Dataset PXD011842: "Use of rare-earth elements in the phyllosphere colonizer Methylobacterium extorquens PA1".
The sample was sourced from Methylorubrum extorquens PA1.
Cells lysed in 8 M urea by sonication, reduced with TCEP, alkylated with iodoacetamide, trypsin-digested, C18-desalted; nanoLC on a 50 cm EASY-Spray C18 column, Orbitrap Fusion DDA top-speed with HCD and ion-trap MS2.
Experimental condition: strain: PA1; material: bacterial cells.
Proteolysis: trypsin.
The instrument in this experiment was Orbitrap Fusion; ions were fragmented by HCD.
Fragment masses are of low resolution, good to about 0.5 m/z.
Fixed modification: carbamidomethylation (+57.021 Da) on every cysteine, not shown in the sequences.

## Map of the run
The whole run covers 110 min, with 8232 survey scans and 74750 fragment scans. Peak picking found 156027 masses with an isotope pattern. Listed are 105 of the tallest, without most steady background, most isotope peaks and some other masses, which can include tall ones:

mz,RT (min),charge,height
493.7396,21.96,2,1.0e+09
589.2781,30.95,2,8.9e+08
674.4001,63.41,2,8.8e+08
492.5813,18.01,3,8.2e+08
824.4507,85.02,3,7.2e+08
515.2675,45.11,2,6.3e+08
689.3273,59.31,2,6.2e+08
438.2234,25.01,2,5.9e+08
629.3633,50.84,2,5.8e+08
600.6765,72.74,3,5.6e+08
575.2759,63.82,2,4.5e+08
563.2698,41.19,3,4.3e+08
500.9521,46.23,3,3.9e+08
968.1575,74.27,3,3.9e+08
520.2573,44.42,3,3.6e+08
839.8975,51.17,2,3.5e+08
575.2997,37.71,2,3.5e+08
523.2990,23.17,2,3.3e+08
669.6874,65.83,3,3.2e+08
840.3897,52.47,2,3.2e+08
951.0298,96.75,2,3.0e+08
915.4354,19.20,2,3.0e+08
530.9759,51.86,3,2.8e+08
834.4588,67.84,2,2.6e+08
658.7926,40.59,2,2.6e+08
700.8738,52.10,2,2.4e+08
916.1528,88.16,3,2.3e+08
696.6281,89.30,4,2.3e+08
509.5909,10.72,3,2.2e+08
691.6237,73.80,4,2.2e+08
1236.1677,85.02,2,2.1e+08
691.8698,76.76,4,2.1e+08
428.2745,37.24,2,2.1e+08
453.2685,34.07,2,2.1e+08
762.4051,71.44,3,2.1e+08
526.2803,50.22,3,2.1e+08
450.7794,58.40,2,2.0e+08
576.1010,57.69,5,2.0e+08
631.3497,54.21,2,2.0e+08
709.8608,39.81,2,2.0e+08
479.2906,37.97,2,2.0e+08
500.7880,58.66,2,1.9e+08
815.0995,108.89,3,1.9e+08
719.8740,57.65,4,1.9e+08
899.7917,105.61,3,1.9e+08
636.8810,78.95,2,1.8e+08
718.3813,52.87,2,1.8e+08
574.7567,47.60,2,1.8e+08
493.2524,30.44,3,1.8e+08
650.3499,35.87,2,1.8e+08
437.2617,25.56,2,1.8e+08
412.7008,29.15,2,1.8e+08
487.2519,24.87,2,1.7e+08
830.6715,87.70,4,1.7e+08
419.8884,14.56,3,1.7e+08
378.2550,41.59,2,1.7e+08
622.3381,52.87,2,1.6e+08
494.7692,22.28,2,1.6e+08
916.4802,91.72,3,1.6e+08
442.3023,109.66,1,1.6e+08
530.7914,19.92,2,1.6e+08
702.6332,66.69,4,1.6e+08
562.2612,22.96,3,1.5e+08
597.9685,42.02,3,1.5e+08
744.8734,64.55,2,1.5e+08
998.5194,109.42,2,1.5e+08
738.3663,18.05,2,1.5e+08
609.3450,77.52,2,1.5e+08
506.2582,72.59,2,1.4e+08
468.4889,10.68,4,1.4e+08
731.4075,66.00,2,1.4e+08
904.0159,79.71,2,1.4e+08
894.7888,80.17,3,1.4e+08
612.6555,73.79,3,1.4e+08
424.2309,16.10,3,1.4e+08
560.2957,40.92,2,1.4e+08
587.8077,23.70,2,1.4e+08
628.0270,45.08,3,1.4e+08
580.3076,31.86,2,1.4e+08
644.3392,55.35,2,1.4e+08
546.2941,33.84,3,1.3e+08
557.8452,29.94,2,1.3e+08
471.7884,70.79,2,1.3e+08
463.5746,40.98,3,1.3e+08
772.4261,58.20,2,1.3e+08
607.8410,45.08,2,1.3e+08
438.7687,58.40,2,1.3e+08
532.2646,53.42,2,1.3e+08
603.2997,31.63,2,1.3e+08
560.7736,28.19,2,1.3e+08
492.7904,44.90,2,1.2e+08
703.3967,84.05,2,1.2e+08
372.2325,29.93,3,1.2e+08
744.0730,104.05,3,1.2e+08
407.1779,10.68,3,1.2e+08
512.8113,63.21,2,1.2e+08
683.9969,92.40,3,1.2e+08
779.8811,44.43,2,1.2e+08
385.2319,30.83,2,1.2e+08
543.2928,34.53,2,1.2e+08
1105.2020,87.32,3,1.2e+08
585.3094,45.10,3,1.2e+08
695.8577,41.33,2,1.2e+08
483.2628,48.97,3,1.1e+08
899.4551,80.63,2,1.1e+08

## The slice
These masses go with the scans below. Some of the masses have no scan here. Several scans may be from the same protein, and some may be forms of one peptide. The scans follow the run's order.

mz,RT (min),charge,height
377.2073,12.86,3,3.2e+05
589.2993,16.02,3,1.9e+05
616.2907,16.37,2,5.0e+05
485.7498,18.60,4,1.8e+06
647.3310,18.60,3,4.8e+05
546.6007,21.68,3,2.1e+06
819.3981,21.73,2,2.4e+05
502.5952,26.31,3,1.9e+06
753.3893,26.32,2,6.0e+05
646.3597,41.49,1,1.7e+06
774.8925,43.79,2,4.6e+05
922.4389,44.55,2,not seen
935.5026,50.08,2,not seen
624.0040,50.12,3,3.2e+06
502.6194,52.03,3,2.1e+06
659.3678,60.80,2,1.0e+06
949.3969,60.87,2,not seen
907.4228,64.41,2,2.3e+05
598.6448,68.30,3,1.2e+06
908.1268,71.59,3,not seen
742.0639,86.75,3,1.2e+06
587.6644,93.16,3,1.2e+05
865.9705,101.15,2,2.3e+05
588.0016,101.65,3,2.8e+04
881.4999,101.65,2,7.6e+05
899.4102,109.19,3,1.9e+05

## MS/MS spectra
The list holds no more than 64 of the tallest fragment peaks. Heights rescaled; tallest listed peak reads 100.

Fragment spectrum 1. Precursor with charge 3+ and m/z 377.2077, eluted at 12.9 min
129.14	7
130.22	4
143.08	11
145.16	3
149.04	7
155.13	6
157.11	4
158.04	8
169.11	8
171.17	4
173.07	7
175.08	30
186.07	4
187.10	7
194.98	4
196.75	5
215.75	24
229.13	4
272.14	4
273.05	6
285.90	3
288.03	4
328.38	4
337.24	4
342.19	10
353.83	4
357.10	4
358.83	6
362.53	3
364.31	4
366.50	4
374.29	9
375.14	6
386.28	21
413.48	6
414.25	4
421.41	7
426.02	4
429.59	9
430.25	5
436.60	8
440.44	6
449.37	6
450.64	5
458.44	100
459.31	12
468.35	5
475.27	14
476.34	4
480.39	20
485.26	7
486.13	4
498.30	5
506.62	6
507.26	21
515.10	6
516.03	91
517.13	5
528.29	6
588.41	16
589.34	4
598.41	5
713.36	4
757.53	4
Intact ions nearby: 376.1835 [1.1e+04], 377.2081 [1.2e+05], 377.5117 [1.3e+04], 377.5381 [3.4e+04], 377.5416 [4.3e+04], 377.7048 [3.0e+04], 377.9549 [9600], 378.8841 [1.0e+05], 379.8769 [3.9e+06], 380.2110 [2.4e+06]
What each peak is:
m/z 458.44: y9++
m/z 516.03: y10++
m/z 175.08: y1
m/z 386.28: b4
m/z 507.26: y10-NH3++ or y10-H2O++
m/z 588.41: y6
m/z 475.27: y5
m/z 374.29: y4
m/z 429.59: y8++
m/z 272.14: b3
m/z 589.34: y6 isotope
m/z 476.34: y5 isotope
Best hit: VDGNRITGAAR
How sure: 0.99

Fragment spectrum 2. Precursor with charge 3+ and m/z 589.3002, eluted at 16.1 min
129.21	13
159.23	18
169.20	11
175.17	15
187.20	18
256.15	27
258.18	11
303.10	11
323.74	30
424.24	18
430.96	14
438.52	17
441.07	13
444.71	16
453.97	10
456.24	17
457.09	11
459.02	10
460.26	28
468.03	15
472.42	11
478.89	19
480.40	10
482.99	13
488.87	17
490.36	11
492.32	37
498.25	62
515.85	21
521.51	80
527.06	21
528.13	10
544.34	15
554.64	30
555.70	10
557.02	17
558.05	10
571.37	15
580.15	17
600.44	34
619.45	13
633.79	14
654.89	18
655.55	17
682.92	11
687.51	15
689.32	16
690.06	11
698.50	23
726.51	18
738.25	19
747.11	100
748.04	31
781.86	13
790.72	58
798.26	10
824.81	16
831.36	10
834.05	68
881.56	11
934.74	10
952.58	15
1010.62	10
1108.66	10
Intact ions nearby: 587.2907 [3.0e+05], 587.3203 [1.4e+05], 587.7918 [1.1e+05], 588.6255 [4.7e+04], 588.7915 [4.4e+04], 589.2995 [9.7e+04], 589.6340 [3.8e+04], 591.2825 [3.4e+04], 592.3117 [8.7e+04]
What each peak is:
m/z 747.11: y14++
m/z 834.05: y16++
m/z 498.25: y14+++
m/z 790.72: y15++
m/z 600.44: y5
m/z 554.64: y10++
m/z 256.15: b3-H2O
m/z 698.50: y13++
m/z 187.20: b2
m/z 654.89: y12++
m/z 687.51: y6
m/z 619.45: y11++
m/z 303.10: y2
m/z 881.56: y8
m/z 1108.66: y10
Best hit: VSSPSAEVQGHSPAERK
How sure: 0.99

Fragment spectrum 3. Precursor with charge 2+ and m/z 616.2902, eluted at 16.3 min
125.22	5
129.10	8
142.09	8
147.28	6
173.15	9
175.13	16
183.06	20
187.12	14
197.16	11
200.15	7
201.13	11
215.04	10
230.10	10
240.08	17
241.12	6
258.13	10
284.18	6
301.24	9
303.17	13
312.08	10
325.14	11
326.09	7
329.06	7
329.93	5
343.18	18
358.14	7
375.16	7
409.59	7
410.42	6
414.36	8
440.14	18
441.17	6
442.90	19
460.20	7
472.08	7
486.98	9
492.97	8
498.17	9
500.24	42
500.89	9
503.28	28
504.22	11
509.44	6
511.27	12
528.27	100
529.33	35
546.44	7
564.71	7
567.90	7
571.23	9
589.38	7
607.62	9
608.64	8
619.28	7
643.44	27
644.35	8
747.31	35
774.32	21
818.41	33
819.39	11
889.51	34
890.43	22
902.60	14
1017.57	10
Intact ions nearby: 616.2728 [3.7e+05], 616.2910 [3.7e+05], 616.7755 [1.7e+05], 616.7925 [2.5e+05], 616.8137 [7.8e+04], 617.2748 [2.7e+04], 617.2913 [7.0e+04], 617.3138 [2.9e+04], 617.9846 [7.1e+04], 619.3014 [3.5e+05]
What each peak is:
m/z 500.24: y9-H2O++
m/z 747.31: y6
m/z 889.51: y8
m/z 818.41: y7
m/z 503.28: y4
m/z 890.43: y8 isotope
m/z 343.18: y3 or b3
m/z 175.13: y1
m/z 187.12: a2
m/z 819.39: y7 isotope
m/z 504.22: y4 isotope
m/z 325.14: b3-H2O or y3-H2O
m/z 197.16: b2-H2O
m/z 1017.57: y9
m/z 215.04: b2
m/z 607.62: precursor-H2O++
m/z 414.36: b4
m/z 509.44: y9++
Best hit: LTQAAEDCPAR
How sure: 0.99

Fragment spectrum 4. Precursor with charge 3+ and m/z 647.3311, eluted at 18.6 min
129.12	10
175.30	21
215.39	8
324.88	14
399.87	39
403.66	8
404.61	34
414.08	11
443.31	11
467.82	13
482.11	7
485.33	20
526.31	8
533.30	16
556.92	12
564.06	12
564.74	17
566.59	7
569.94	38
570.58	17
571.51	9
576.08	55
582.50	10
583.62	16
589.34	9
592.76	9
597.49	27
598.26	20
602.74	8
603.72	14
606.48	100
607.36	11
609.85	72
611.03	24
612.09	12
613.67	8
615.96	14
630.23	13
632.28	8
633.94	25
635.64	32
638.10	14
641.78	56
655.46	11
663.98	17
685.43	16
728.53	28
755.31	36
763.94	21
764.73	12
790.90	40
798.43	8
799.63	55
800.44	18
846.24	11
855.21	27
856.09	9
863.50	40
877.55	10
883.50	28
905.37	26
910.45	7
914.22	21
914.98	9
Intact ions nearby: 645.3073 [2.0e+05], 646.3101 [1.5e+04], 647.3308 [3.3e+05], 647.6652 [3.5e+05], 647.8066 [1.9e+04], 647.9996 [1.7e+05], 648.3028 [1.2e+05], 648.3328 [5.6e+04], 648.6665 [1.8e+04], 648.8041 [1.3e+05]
Relative to scan 3, the neutral mass is about 708.41 Da heavier. Shared peaks include scan 3's b2, b4 and y1. Moved by the same mass, divided by the ion's charge: scan 3's y9++ to 863.50 (y15++ here).
What each peak is:
m/z 606.48: y10++
m/z 609.85: y16+++
m/z 641.78: precursor-H2O+++
m/z 576.08: y15+++
m/z 799.63: y14++
m/z 863.50: y15++
m/z 404.61: y10+++
m/z 728.53: y12++
m/z 883.50: y7 or b16++
m/z 175.30: y1
m/z 914.22: y16++
m/z 763.94: y13++
m/z 485.33: b5
m/z 663.98: y11++
m/z 685.43: b12++
m/z 414.08: b4
m/z 798.43: b14++
m/z 215.39: b2
m/z 526.31: y9++
Best hit: LTQAAEDCPARRPEAVR
How sure: 0.99

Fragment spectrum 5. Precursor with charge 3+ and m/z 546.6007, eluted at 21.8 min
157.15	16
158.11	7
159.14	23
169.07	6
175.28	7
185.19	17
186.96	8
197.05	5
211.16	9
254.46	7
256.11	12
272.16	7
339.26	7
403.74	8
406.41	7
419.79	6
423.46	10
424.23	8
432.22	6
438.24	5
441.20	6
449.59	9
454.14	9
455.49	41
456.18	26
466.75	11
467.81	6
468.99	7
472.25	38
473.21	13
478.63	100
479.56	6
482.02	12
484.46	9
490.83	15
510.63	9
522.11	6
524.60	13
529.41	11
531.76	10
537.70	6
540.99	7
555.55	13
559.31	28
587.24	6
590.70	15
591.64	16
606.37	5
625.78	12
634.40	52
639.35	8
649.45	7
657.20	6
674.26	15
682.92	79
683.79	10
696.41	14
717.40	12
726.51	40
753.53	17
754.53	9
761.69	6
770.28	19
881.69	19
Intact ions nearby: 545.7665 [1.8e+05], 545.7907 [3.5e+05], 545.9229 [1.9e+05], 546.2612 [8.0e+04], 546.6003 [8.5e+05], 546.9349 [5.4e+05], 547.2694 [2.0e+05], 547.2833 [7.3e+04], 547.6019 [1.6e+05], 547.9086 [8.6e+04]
Compared with scan 2, this peptide measures about 128.10 Da lighter. Shifted by that mass, divided by the ion's charge: scan 2's y2 to 175.28 (y1 here), y5 to 472.25 (y4 here), y6 to 559.31 (y5 here), y8 to 753.53 (y7 here), y10++ to 490.83 (y9++ here).
What each peak is:
m/z 682.92: y13++
m/z 634.40: y12++
m/z 726.51: y14++
m/z 472.25: y4
m/z 559.31: y5
m/z 159.14: a2
m/z 770.28: y15++
m/z 753.53: y7
m/z 157.15: y1-H2O
m/z 490.83: y9++
m/z 696.41: y6
m/z 555.55: y10++
m/z 473.21: y4 isotope
m/z 256.11: b3-H2O
m/z 529.41: b6
m/z 423.46: y12+++
m/z 754.53: y7 isotope
m/z 175.28: y1
m/z 169.07: b2-H2O
Best hit: VSSPSAEVQGHSPAER
How sure: 0.99

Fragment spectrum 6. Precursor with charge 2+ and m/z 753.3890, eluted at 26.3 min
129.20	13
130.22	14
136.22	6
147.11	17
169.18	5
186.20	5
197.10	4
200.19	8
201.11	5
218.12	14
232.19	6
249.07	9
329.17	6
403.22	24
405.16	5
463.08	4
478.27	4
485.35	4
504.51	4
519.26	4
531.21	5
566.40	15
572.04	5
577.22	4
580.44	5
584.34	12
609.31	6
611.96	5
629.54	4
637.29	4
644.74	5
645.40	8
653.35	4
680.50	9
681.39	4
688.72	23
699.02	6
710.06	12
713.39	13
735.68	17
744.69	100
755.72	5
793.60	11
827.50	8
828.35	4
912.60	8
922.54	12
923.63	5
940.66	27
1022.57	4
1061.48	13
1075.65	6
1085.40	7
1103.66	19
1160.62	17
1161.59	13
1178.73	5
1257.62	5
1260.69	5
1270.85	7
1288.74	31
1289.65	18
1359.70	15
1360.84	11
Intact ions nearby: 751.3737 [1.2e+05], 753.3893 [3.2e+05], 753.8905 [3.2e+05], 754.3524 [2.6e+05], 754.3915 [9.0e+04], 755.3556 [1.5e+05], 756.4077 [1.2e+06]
What each peak is:
m/z 744.69: precursor-H2O++
m/z 1288.74: b12
m/z 940.66: b9
m/z 403.22: y4
m/z 1103.66: b10
m/z 1289.65: b12 isotope
m/z 147.11: y1
m/z 1160.62: b11
m/z 1359.70: b13
m/z 566.40: y5 or b6-H2O
m/z 130.22: y1-NH3
m/z 218.12: y2
m/z 713.39: b7
m/z 129.20: y1-H2O
m/z 1161.59: b11 isotope
m/z 922.54: y8
m/z 584.34: b6
m/z 1360.84: b13 isotope
m/z 793.60: y7
m/z 912.60: a9
m/z 200.19: y2-H2O
m/z 827.50: b8
m/z 1270.85: b12-H2O
m/z 1075.65: a10
m/z 136.22: immonium Y
m/z 1260.69: a12
m/z 653.35: y12++
m/z 485.35: b5
m/z 828.35: b8 isotope
Best hit: EAAGRVENIYGQAK
How sure: 0.99

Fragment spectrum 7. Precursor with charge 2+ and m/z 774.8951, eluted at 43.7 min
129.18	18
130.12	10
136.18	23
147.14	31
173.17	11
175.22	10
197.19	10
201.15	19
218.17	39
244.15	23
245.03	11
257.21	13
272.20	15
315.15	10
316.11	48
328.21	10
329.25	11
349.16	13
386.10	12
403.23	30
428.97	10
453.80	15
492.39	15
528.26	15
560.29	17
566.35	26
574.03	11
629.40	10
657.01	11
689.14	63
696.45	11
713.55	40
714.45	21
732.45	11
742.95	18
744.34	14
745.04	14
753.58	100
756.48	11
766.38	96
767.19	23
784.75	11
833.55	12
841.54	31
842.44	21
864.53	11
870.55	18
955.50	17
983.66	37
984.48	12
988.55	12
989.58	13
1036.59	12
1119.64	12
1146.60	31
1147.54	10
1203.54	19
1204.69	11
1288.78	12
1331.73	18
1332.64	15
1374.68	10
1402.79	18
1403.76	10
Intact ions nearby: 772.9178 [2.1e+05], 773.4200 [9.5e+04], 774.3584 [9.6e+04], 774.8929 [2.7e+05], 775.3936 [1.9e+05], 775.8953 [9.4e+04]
Compared with scan 6, the neutral mass is about 43.01 Da heavier. Shared peaks include scan 6's y1, y2 and y4. Shifted by that mass: that scan's b5 to 528.26, b7 to 756.48, b8 to 870.55, b9 to 983.66, b10 to 1146.60.
What each peak is:
m/z 689.14: y13++
m/z 218.17: y2
m/z 983.66: b9
m/z 147.14: y1
m/z 1146.60: b10
m/z 403.23: y4
m/z 566.35: y5
m/z 136.18: immonium Y
m/z 244.15: b2
m/z 201.15: y2-NH3
m/z 1203.54: b11
m/z 1331.73: b12
m/z 1402.79: b13
m/z 129.18: y1-H2O
m/z 870.55: b8
m/z 955.50: a9
m/z 1332.64: b12 isotope
m/z 492.39: b9++
m/z 528.26: b5
m/z 984.48: b9 isotope
m/z 173.17: b1
m/z 1204.69: b11 isotope
m/z 574.03: b10++
m/z 329.25: y3-NH3
m/z 756.48: b7
m/z 315.15: b3
m/z 1374.68: a13
m/z 1147.54: b10 isotope
m/z 1403.76: b13 isotope
m/z 328.21: y3-H2O
Best hit: (carb)-EAAGRVENIYGQAK
How sure: 0.85
Alternatives: something else (0.15)

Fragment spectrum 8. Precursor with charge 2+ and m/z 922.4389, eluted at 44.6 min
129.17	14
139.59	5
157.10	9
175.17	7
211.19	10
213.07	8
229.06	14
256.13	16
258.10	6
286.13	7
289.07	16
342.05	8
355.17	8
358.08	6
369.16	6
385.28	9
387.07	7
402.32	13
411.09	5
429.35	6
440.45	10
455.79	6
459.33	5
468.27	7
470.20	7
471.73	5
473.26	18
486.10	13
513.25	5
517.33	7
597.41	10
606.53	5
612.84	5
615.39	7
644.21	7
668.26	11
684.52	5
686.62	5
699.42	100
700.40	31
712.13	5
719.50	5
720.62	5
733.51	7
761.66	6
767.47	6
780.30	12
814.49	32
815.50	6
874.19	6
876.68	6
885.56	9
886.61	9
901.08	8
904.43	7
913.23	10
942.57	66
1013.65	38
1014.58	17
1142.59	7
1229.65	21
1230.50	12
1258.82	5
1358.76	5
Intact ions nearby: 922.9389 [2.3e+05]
What each peak is:
m/z 699.42: y6
m/z 942.57: y9
m/z 1013.65: y10
m/z 814.49: y7
m/z 700.40: y6 isotope
m/z 1229.65: y12
m/z 473.26: y4
m/z 1014.58: y10 isotope
m/z 256.13: b3
m/z 289.07: y2
m/z 129.17: a2
m/z 402.32: y3
m/z 1230.50: y12 isotope
m/z 597.41: b6-H2O
m/z 385.28: b4
m/z 157.10: b2
m/z 885.56: y8
m/z 175.17: y1
m/z 468.27: b5-H2O
m/z 615.39: b6
m/z 1142.59: y11
m/z 815.50: y7 isotope
m/z 1358.76: y13
m/z 684.52: b7-H2O
m/z 471.73: y9++
Best hit: GVVETESEAGADPEALNR
How sure: 0.99

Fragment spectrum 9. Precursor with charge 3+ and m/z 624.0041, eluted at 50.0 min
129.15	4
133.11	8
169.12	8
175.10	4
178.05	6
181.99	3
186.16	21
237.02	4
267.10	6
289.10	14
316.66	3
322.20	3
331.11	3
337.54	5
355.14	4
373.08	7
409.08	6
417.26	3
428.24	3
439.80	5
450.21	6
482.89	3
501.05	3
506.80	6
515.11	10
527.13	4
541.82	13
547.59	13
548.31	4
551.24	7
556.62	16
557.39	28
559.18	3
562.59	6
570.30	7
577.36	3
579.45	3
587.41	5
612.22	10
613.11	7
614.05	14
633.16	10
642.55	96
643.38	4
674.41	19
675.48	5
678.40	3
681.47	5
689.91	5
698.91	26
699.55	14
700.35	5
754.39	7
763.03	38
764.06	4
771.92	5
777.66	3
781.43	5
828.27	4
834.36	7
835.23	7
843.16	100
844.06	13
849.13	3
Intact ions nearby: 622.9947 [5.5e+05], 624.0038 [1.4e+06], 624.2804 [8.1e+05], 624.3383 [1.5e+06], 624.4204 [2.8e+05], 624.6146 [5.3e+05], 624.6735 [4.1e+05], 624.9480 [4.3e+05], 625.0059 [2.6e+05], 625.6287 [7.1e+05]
What each peak is:
m/z 843.16: y15++
m/z 642.55: y12++ or y6
m/z 763.03: y14++
m/z 557.39: y10++
m/z 698.91: y13++
m/z 186.16: b2
m/z 614.05: y11++
m/z 169.12: b2-NH3
m/z 450.21: y8++
m/z 506.80: y9++
m/z 587.41: b5
m/z 175.10: y1
Best hit: GQCQLGLTLTRPEAAVR
How sure: 0.99

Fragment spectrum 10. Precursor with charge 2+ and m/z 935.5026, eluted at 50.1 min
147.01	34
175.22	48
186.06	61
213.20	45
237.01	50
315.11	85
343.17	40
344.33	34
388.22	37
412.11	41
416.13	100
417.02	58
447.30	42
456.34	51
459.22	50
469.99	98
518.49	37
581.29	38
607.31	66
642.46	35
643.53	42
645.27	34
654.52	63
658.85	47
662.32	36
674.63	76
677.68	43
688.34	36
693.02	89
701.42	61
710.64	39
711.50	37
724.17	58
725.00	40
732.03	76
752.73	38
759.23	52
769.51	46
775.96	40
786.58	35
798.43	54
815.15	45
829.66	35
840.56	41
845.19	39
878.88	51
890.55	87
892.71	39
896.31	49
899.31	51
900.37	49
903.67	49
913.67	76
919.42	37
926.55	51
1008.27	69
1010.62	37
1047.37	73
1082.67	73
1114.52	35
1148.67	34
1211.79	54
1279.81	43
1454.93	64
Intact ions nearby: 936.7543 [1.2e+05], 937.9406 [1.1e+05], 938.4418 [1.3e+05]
What each peak is:
m/z 416.13: y4
m/z 186.06: b2
m/z 798.43: y7
m/z 899.31: y8
m/z 926.55: precursor-H2O++
m/z 175.22: y1
m/z 642.46: y6 or y12++
Best hit: GQCQLGLTLTRPEAAVR
How sure: 0.90

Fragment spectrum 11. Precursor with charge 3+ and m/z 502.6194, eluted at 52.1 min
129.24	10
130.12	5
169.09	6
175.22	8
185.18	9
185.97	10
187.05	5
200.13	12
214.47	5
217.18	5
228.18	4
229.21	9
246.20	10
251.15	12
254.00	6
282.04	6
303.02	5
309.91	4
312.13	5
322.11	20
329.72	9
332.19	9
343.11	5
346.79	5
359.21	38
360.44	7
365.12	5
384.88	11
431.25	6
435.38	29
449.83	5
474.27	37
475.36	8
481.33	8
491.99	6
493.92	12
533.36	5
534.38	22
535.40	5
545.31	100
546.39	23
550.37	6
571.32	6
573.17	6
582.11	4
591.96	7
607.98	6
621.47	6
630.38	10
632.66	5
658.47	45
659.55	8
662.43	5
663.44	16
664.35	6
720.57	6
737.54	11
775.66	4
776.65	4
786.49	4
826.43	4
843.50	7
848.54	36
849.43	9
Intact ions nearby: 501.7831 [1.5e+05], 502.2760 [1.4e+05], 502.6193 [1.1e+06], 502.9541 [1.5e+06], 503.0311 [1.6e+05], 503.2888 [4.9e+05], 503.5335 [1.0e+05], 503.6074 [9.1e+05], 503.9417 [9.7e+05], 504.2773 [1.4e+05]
What each peak is:
m/z 545.31: y5
m/z 658.47: y6
m/z 359.21: y3
m/z 474.27: y4
m/z 848.54: b8
m/z 435.38: b4
m/z 546.39: y5 isotope
m/z 534.38: b5
m/z 322.11: b3
m/z 663.44: b6
m/z 251.15: b2
m/z 384.88: y7-H2O++
m/z 246.20: y2
m/z 329.72: y6++
m/z 849.43: b8 isotope
m/z 229.21: y2-NH3
m/z 332.19: b6++
m/z 175.22: y1
m/z 481.33: b9++
m/z 475.36: y4 isotope
m/z 659.55: y6 isotope
m/z 843.50: y8
m/z 720.57: b7
m/z 664.35: b6 isotope
m/z 535.40: b5 isotope
m/z 228.18: y2-H2O
m/z 786.49: y7
Best hit: LHAIVEGQIADIAR
How sure: 0.99

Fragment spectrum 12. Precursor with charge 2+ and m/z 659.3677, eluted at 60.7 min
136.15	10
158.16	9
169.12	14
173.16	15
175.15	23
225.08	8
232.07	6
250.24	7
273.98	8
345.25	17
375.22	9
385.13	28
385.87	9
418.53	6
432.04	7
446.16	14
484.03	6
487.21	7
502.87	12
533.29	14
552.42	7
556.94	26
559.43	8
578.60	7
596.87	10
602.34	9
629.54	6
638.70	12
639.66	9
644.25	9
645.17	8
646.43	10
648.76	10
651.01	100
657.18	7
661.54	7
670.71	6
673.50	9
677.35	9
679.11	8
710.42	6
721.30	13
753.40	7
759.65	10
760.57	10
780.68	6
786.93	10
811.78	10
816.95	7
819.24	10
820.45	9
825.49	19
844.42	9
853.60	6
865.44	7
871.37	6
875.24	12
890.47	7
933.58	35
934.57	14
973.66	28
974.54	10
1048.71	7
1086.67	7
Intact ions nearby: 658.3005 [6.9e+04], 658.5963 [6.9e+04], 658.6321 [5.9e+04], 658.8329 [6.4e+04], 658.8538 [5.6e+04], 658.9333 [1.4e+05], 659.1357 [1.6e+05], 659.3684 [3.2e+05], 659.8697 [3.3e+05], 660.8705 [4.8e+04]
What each peak is:
m/z 933.58: y8
m/z 973.66: b8
m/z 385.13: b3
m/z 175.15: y1
m/z 345.25: y3
m/z 934.57: y8 isotope
m/z 974.54: b8 isotope
m/z 673.50: y6
m/z 844.42: b7
m/z 602.34: y5
m/z 158.16: y1-NH3
m/z 1048.71: y9
m/z 1086.67: b9
m/z 232.07: y2
Best hit: RLDFLAQELGR
How sure: 0.99

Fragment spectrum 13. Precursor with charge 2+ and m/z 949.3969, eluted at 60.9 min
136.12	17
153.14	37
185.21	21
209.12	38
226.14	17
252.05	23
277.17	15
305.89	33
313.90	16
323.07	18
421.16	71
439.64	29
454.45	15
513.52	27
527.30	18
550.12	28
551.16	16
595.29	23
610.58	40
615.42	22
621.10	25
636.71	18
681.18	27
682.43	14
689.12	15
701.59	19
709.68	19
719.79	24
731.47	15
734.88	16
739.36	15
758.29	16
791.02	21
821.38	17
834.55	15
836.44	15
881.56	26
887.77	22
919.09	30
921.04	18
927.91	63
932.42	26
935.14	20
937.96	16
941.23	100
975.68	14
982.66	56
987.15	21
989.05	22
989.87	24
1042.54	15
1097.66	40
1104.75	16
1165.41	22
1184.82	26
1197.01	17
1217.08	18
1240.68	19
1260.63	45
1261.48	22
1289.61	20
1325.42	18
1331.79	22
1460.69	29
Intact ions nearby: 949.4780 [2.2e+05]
What each peak is:
m/z 982.66: y8
m/z 1260.63: y10
m/z 1097.66: y9
m/z 153.14: a1
m/z 1460.69: y12
m/z 681.18: y5
m/z 881.56: y7
m/z 252.05: b2
m/z 1261.48: y10 isotope
m/z 1331.79: y11
m/z 323.07: b3
m/z 136.12: immonium Y
Best hit: (carb)-HAADEAYDTAEDIYDR
How sure: 0.70
Alternatives: something else (0.30)

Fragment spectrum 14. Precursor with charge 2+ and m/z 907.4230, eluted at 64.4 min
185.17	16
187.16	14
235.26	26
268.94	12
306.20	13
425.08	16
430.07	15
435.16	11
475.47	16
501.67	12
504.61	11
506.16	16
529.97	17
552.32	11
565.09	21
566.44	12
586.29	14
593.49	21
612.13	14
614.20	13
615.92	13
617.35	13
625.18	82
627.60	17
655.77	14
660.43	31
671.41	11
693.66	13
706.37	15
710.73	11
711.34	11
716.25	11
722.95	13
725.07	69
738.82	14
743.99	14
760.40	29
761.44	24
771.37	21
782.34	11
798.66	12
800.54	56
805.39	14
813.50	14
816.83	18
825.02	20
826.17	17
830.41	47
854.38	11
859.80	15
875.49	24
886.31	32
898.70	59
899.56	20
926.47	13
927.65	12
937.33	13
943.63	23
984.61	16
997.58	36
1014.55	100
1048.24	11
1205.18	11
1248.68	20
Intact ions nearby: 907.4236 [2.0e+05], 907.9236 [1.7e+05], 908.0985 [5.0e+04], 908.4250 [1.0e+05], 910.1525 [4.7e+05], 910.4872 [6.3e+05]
What each peak is:
m/z 1014.55: b9
m/z 625.18: b11++
m/z 725.07: b13++
m/z 898.70: precursor-H2O++
m/z 800.54: y7
m/z 830.41: b7
m/z 660.43: b12++
m/z 943.63: b8
m/z 1248.68: b11
m/z 984.61: y9
m/z 813.50: b7-NH3
m/z 926.47: b8-NH3
m/z 566.44: y5
Best hit: (carb)-ERADTVDLAPHAEAEF
How sure: 0.35
Alternatives: something else (0.65)

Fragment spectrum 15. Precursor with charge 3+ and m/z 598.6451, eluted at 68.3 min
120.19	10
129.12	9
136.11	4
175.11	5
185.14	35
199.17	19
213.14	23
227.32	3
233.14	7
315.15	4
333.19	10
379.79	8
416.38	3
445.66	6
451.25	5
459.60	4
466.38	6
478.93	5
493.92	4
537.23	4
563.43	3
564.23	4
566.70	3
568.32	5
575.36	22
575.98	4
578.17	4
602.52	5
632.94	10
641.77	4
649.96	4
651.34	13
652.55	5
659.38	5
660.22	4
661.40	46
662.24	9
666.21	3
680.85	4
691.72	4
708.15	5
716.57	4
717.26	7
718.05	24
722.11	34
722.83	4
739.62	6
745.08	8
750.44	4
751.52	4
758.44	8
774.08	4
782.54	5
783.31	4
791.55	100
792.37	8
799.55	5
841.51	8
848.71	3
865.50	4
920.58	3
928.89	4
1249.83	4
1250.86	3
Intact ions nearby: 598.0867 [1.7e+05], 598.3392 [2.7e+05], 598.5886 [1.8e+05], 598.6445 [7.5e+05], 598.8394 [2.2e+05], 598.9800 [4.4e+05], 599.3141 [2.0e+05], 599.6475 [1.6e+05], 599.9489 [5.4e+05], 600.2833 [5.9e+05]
What each peak is:
m/z 791.55: y14++
m/z 661.40: y12++
m/z 185.14: a2
m/z 718.05: y13++
m/z 213.14: b2
m/z 575.36: y10++
m/z 120.19: immonium F
m/z 333.19: y3
m/z 632.94: y11++
m/z 379.79: y7++
m/z 758.44: y7
m/z 175.11: y1
m/z 315.15: y3-H2O
m/z 1249.83: b11
m/z 493.92: y9++
m/z 136.11: immonium Y
m/z 1250.86: b11 isotope
Best hit: LVFLGDYIDRGPDSAR
How sure: 0.99

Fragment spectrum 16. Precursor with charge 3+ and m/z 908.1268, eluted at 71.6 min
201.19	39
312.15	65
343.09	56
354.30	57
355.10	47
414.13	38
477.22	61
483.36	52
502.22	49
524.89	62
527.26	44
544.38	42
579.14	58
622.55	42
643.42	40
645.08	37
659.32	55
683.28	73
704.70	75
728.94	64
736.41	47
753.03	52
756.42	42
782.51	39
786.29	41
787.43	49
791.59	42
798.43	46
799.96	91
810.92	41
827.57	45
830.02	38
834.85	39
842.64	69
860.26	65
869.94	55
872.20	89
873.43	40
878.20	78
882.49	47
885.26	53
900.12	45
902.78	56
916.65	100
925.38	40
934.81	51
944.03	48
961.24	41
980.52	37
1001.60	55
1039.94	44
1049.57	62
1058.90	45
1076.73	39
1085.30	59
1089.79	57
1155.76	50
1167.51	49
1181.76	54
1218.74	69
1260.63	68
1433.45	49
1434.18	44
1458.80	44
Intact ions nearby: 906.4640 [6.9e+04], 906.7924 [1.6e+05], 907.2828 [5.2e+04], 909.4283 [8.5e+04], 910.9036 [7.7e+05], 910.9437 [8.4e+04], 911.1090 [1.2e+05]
What each peak is: nothing assigned
Best hit: none found

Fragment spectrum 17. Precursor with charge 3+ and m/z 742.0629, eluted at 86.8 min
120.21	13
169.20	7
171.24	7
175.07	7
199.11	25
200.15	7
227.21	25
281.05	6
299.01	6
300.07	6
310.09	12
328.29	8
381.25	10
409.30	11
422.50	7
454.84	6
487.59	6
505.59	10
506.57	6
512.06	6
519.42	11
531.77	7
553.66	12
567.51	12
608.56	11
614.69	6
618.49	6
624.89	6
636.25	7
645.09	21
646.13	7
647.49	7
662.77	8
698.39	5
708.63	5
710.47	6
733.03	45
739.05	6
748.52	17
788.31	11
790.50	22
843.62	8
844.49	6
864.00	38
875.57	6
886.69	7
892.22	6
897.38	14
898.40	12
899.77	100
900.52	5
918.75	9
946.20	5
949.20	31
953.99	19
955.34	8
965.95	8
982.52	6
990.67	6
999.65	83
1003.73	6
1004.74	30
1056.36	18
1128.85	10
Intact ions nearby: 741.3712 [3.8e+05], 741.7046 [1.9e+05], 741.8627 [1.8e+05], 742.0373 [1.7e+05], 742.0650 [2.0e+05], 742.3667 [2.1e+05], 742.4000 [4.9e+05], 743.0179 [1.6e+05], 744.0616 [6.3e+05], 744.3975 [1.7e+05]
What each peak is:
m/z 899.77: y16++
m/z 999.65: y18++
m/z 733.03: y13++
m/z 864.00: y15++
m/z 949.20: y17++
m/z 199.11: a2
m/z 227.21: b2
m/z 790.50: y14++
m/z 1056.36: y19++
m/z 748.52: y6
m/z 120.21: immonium F
m/z 409.30: b4-H2O or b8++
m/z 328.29: b3
m/z 647.49: y10++
m/z 175.07: y1
m/z 739.05: b14++
Best hit: ILTVAFDGGGRFELPAEYLR
How sure: 0.99

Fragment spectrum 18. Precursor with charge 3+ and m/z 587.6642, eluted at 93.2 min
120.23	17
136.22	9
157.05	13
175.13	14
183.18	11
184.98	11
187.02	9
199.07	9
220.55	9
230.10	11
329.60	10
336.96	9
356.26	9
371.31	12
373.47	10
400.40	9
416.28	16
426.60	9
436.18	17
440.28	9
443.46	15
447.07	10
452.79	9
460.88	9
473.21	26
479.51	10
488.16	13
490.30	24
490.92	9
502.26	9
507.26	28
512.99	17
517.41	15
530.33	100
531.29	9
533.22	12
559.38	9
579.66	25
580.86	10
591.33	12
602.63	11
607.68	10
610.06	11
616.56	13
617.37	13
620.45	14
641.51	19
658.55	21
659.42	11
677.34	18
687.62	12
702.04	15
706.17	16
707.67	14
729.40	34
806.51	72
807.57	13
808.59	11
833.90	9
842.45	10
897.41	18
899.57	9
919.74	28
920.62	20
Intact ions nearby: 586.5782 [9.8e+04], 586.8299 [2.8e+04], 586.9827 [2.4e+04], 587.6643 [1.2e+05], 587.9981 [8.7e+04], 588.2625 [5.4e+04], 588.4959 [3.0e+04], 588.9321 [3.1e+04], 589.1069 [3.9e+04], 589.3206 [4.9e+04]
What each peak is:
m/z 530.33: y6
m/z 806.51: b8
m/z 729.40: y8
m/z 507.26: b5
m/z 473.21: y5
m/z 658.55: y7
m/z 677.34: b7
m/z 436.18: b4
m/z 416.28: y4
m/z 620.45: b6
m/z 175.13: y1
m/z 616.56: b12++
m/z 807.57: b8 isotope
m/z 183.18: b3++
m/z 842.45: y9
m/z 531.29: y6 isotope
Best hit: (carb)-AHLAAIGELLAQGGAIGR
How sure: 0.90

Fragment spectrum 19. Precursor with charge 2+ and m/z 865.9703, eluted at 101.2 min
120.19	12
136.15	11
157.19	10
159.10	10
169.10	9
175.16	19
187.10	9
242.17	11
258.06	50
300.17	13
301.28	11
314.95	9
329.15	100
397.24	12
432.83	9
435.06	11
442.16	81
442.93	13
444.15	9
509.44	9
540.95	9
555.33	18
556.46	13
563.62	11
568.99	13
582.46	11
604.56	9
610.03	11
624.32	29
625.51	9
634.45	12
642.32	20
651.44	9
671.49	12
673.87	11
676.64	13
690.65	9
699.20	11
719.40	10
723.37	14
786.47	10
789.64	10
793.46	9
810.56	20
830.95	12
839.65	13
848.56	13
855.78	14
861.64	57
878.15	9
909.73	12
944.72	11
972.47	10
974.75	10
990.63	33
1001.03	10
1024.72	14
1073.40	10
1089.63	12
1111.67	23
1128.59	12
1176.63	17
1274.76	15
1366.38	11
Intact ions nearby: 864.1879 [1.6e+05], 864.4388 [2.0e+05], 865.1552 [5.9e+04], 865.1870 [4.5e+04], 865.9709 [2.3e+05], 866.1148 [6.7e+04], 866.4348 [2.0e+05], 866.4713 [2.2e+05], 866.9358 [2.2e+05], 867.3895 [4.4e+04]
What each peak is:
m/z 329.15: b3
m/z 442.16: b4
m/z 861.64: y8
m/z 258.06: b2
m/z 990.63: y9
m/z 624.32: b6-H2O
m/z 642.32: b6
m/z 555.33: b5
m/z 1176.63: y11
m/z 723.37: b7-H2O
m/z 300.17: y3-NH3
m/z 1089.63: y10
m/z 136.15: immonium Y
m/z 972.47: y9-H2O
m/z 159.10: b1
m/z 625.51: b6-H2O isotope
m/z 651.44: y6
Best hit: (carb)-DVAILSVEPIGNYAVK
How sure: 0.90

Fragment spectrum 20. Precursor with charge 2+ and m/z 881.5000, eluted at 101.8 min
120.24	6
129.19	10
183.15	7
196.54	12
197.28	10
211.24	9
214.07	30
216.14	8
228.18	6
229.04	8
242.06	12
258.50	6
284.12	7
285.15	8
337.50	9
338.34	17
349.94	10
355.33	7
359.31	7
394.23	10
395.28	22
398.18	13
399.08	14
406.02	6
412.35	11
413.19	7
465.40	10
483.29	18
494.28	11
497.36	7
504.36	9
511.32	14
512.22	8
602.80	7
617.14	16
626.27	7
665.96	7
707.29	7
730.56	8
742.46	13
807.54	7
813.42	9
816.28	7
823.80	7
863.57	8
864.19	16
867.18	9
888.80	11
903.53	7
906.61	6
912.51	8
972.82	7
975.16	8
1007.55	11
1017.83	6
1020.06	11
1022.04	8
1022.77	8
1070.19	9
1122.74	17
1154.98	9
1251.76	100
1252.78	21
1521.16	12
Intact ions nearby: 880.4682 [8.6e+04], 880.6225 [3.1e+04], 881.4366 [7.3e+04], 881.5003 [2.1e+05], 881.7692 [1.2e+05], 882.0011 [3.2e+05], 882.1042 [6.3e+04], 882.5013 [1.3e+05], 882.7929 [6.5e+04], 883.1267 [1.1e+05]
What each peak is:
m/z 1251.76: y11
m/z 214.07: a2
m/z 395.28: b4-NH3
m/z 1252.78: y11 isotope
m/z 483.29: a5
m/z 338.34: b3-NH3
m/z 511.32: b5
m/z 242.06: b2
m/z 494.28: b5-NH3
m/z 1007.55: y9
m/z 412.35: b4
m/z 394.23: b4-H2O
m/z 504.36: y4
m/z 807.54: y7
m/z 626.27: y11++
m/z 355.33: b3
m/z 120.24: immonium F
m/z 906.61: y8
Best hit: QILGVPFTVGFVEISR
How sure: 0.99

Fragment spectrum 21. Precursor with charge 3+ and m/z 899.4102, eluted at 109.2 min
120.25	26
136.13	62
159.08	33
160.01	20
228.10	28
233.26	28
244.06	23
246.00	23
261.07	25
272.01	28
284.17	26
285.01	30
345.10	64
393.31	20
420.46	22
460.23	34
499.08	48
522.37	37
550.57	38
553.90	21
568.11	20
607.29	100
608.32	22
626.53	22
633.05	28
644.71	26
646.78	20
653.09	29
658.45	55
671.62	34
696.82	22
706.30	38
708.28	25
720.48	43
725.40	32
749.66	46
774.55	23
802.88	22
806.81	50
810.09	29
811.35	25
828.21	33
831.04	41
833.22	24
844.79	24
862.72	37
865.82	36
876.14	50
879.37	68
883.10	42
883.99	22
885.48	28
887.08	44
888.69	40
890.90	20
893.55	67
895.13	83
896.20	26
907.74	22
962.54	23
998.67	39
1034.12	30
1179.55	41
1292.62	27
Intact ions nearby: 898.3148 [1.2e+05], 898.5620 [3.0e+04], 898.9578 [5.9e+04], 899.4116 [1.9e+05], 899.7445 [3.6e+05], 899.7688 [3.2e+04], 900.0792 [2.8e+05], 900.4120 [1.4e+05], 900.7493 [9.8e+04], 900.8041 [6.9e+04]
What each peak is:
m/z 607.29: y5
m/z 893.55: precursor-H2O+++
m/z 345.10: y3
m/z 136.13: immonium Y
m/z 720.48: y6
m/z 1179.55: b10
m/z 998.67: y8
m/z 460.23: y4
m/z 159.08: immonium W
m/z 725.40: y18+++
m/z 233.26: a2
m/z 1292.62: b11
m/z 120.25: immonium F
m/z 261.07: b2
m/z 608.32: y5 isotope
m/z 907.74: b15++
m/z 646.78: b11++
Best hit: LFFDDMHDTGIYGWDYLFDLGR
How sure: 0.90

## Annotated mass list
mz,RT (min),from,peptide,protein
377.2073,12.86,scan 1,VDGNRITGAAR,CsbD family protein (A0A1P8QU50)
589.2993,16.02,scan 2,VSSPSAEVQGHSPAERK,DUF971 domain-containing protein (A0AAX3WR47)
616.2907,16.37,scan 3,LTQAAEDCPAR,YicC family protein (A0AAX3WPE8)
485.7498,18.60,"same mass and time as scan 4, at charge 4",LTQAAEDCPARRPEAVR,YicC family protein (A0AAX3WPE8)
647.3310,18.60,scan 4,LTQAAEDCPARRPEAVR,YicC family protein (A0AAX3WPE8)
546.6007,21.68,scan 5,VSSPSAEVQGHSPAER,DUF971 domain-containing protein (A0AAX3WR47)
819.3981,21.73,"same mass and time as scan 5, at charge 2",VSSPSAEVQGHSPAER,DUF971 domain-containing protein (A0AAX3WR47)
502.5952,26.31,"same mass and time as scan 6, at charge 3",EAAGRVENIYGQAK,CsbD family protein (A0A1P8QU50)
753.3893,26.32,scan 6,EAAGRVENIYGQAK,CsbD family protein (A0A1P8QU50)
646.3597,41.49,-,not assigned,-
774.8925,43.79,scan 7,(carb)-EAAGRVENIYGQAK,CsbD family protein (A0A1P8QU50)
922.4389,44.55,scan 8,GVVETESEAGADPEALNR,YicC family protein (A0AAX3WPE8)
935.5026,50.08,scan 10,GQCQLGLTLTRPEAAVR,YicC family protein (A0AAX3WPE8)
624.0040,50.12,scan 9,GQCQLGLTLTRPEAAVR,YicC family protein (A0AAX3WPE8)
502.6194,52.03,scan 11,LHAIVEGQIADIAR,YicC family protein (A0AAX3WPE8)
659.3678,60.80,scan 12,RLDFLAQELGR,YicC family protein (A0AAX3WPE8)
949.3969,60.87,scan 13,(carb)-HAADEAYDTAEDIYDR (uncertain),"CsbD family protein (A0A1P8QU50), if the peptide is right"
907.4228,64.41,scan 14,(carb)-ERADTVDLAPHAEAEF (only a guess),"Uncharacterized protein (A0A1S1P6T1), if the peptide is right"
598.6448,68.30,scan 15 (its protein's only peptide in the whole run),LVFLGDYIDRGPDSAR,Metallophosphoesterase (A0A2N9AS34) (rests on one peptide)
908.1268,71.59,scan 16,not assigned,-
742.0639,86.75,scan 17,ILTVAFDGGGRFELPAEYLR,DUF971 domain-containing protein (A0AAX3WR47)
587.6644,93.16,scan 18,(carb)-AHLAAIGELLAQGGAIGR,YicC family protein (A0AAX3WPE8)
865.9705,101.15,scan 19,(carb)-DVAILSVEPIGNYAVK,DUF971 domain-containing protein (A0AAX3WR47)
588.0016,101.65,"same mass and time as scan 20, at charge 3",QILGVPFTVGFVEISR,Uncharacterized protein (A0A1S1P6T1)
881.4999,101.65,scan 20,QILGVPFTVGFVEISR,Uncharacterized protein (A0A1S1P6T1)
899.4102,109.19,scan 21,LFFDDMHDTGIYGWDYLFDLGR,DUF971 domain-containing protein (A0AAX3WR47)

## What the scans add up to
- Scans 1, 6 and 7: 2 peptides of CsbD family protein (KEC54_14145, A0A1P8QU50, Methylorubrum extorquens). These scans cover residues 2-12 and 39-52 of its 110 residues. Scan 13 may belong here too.
- Scans 2, 5, 17, 19 and 21: 5 peptides of DUF971 domain-containing protein (KEC54_14940, A0AAX3WR47, Methylorubrum extorquens). These scans cover residues 17-53 and 60-97 of its 142 residues.
- Scans 3, 4, 8, 9, 10, 11, 12 and 18: 7 peptides of YicC family protein (KEC54_11470, A0AAX3WPE8, Methylorubrum extorquens). These scans cover residues 73-89, 126-143, 167-197 and 240-268 of its 304 residues.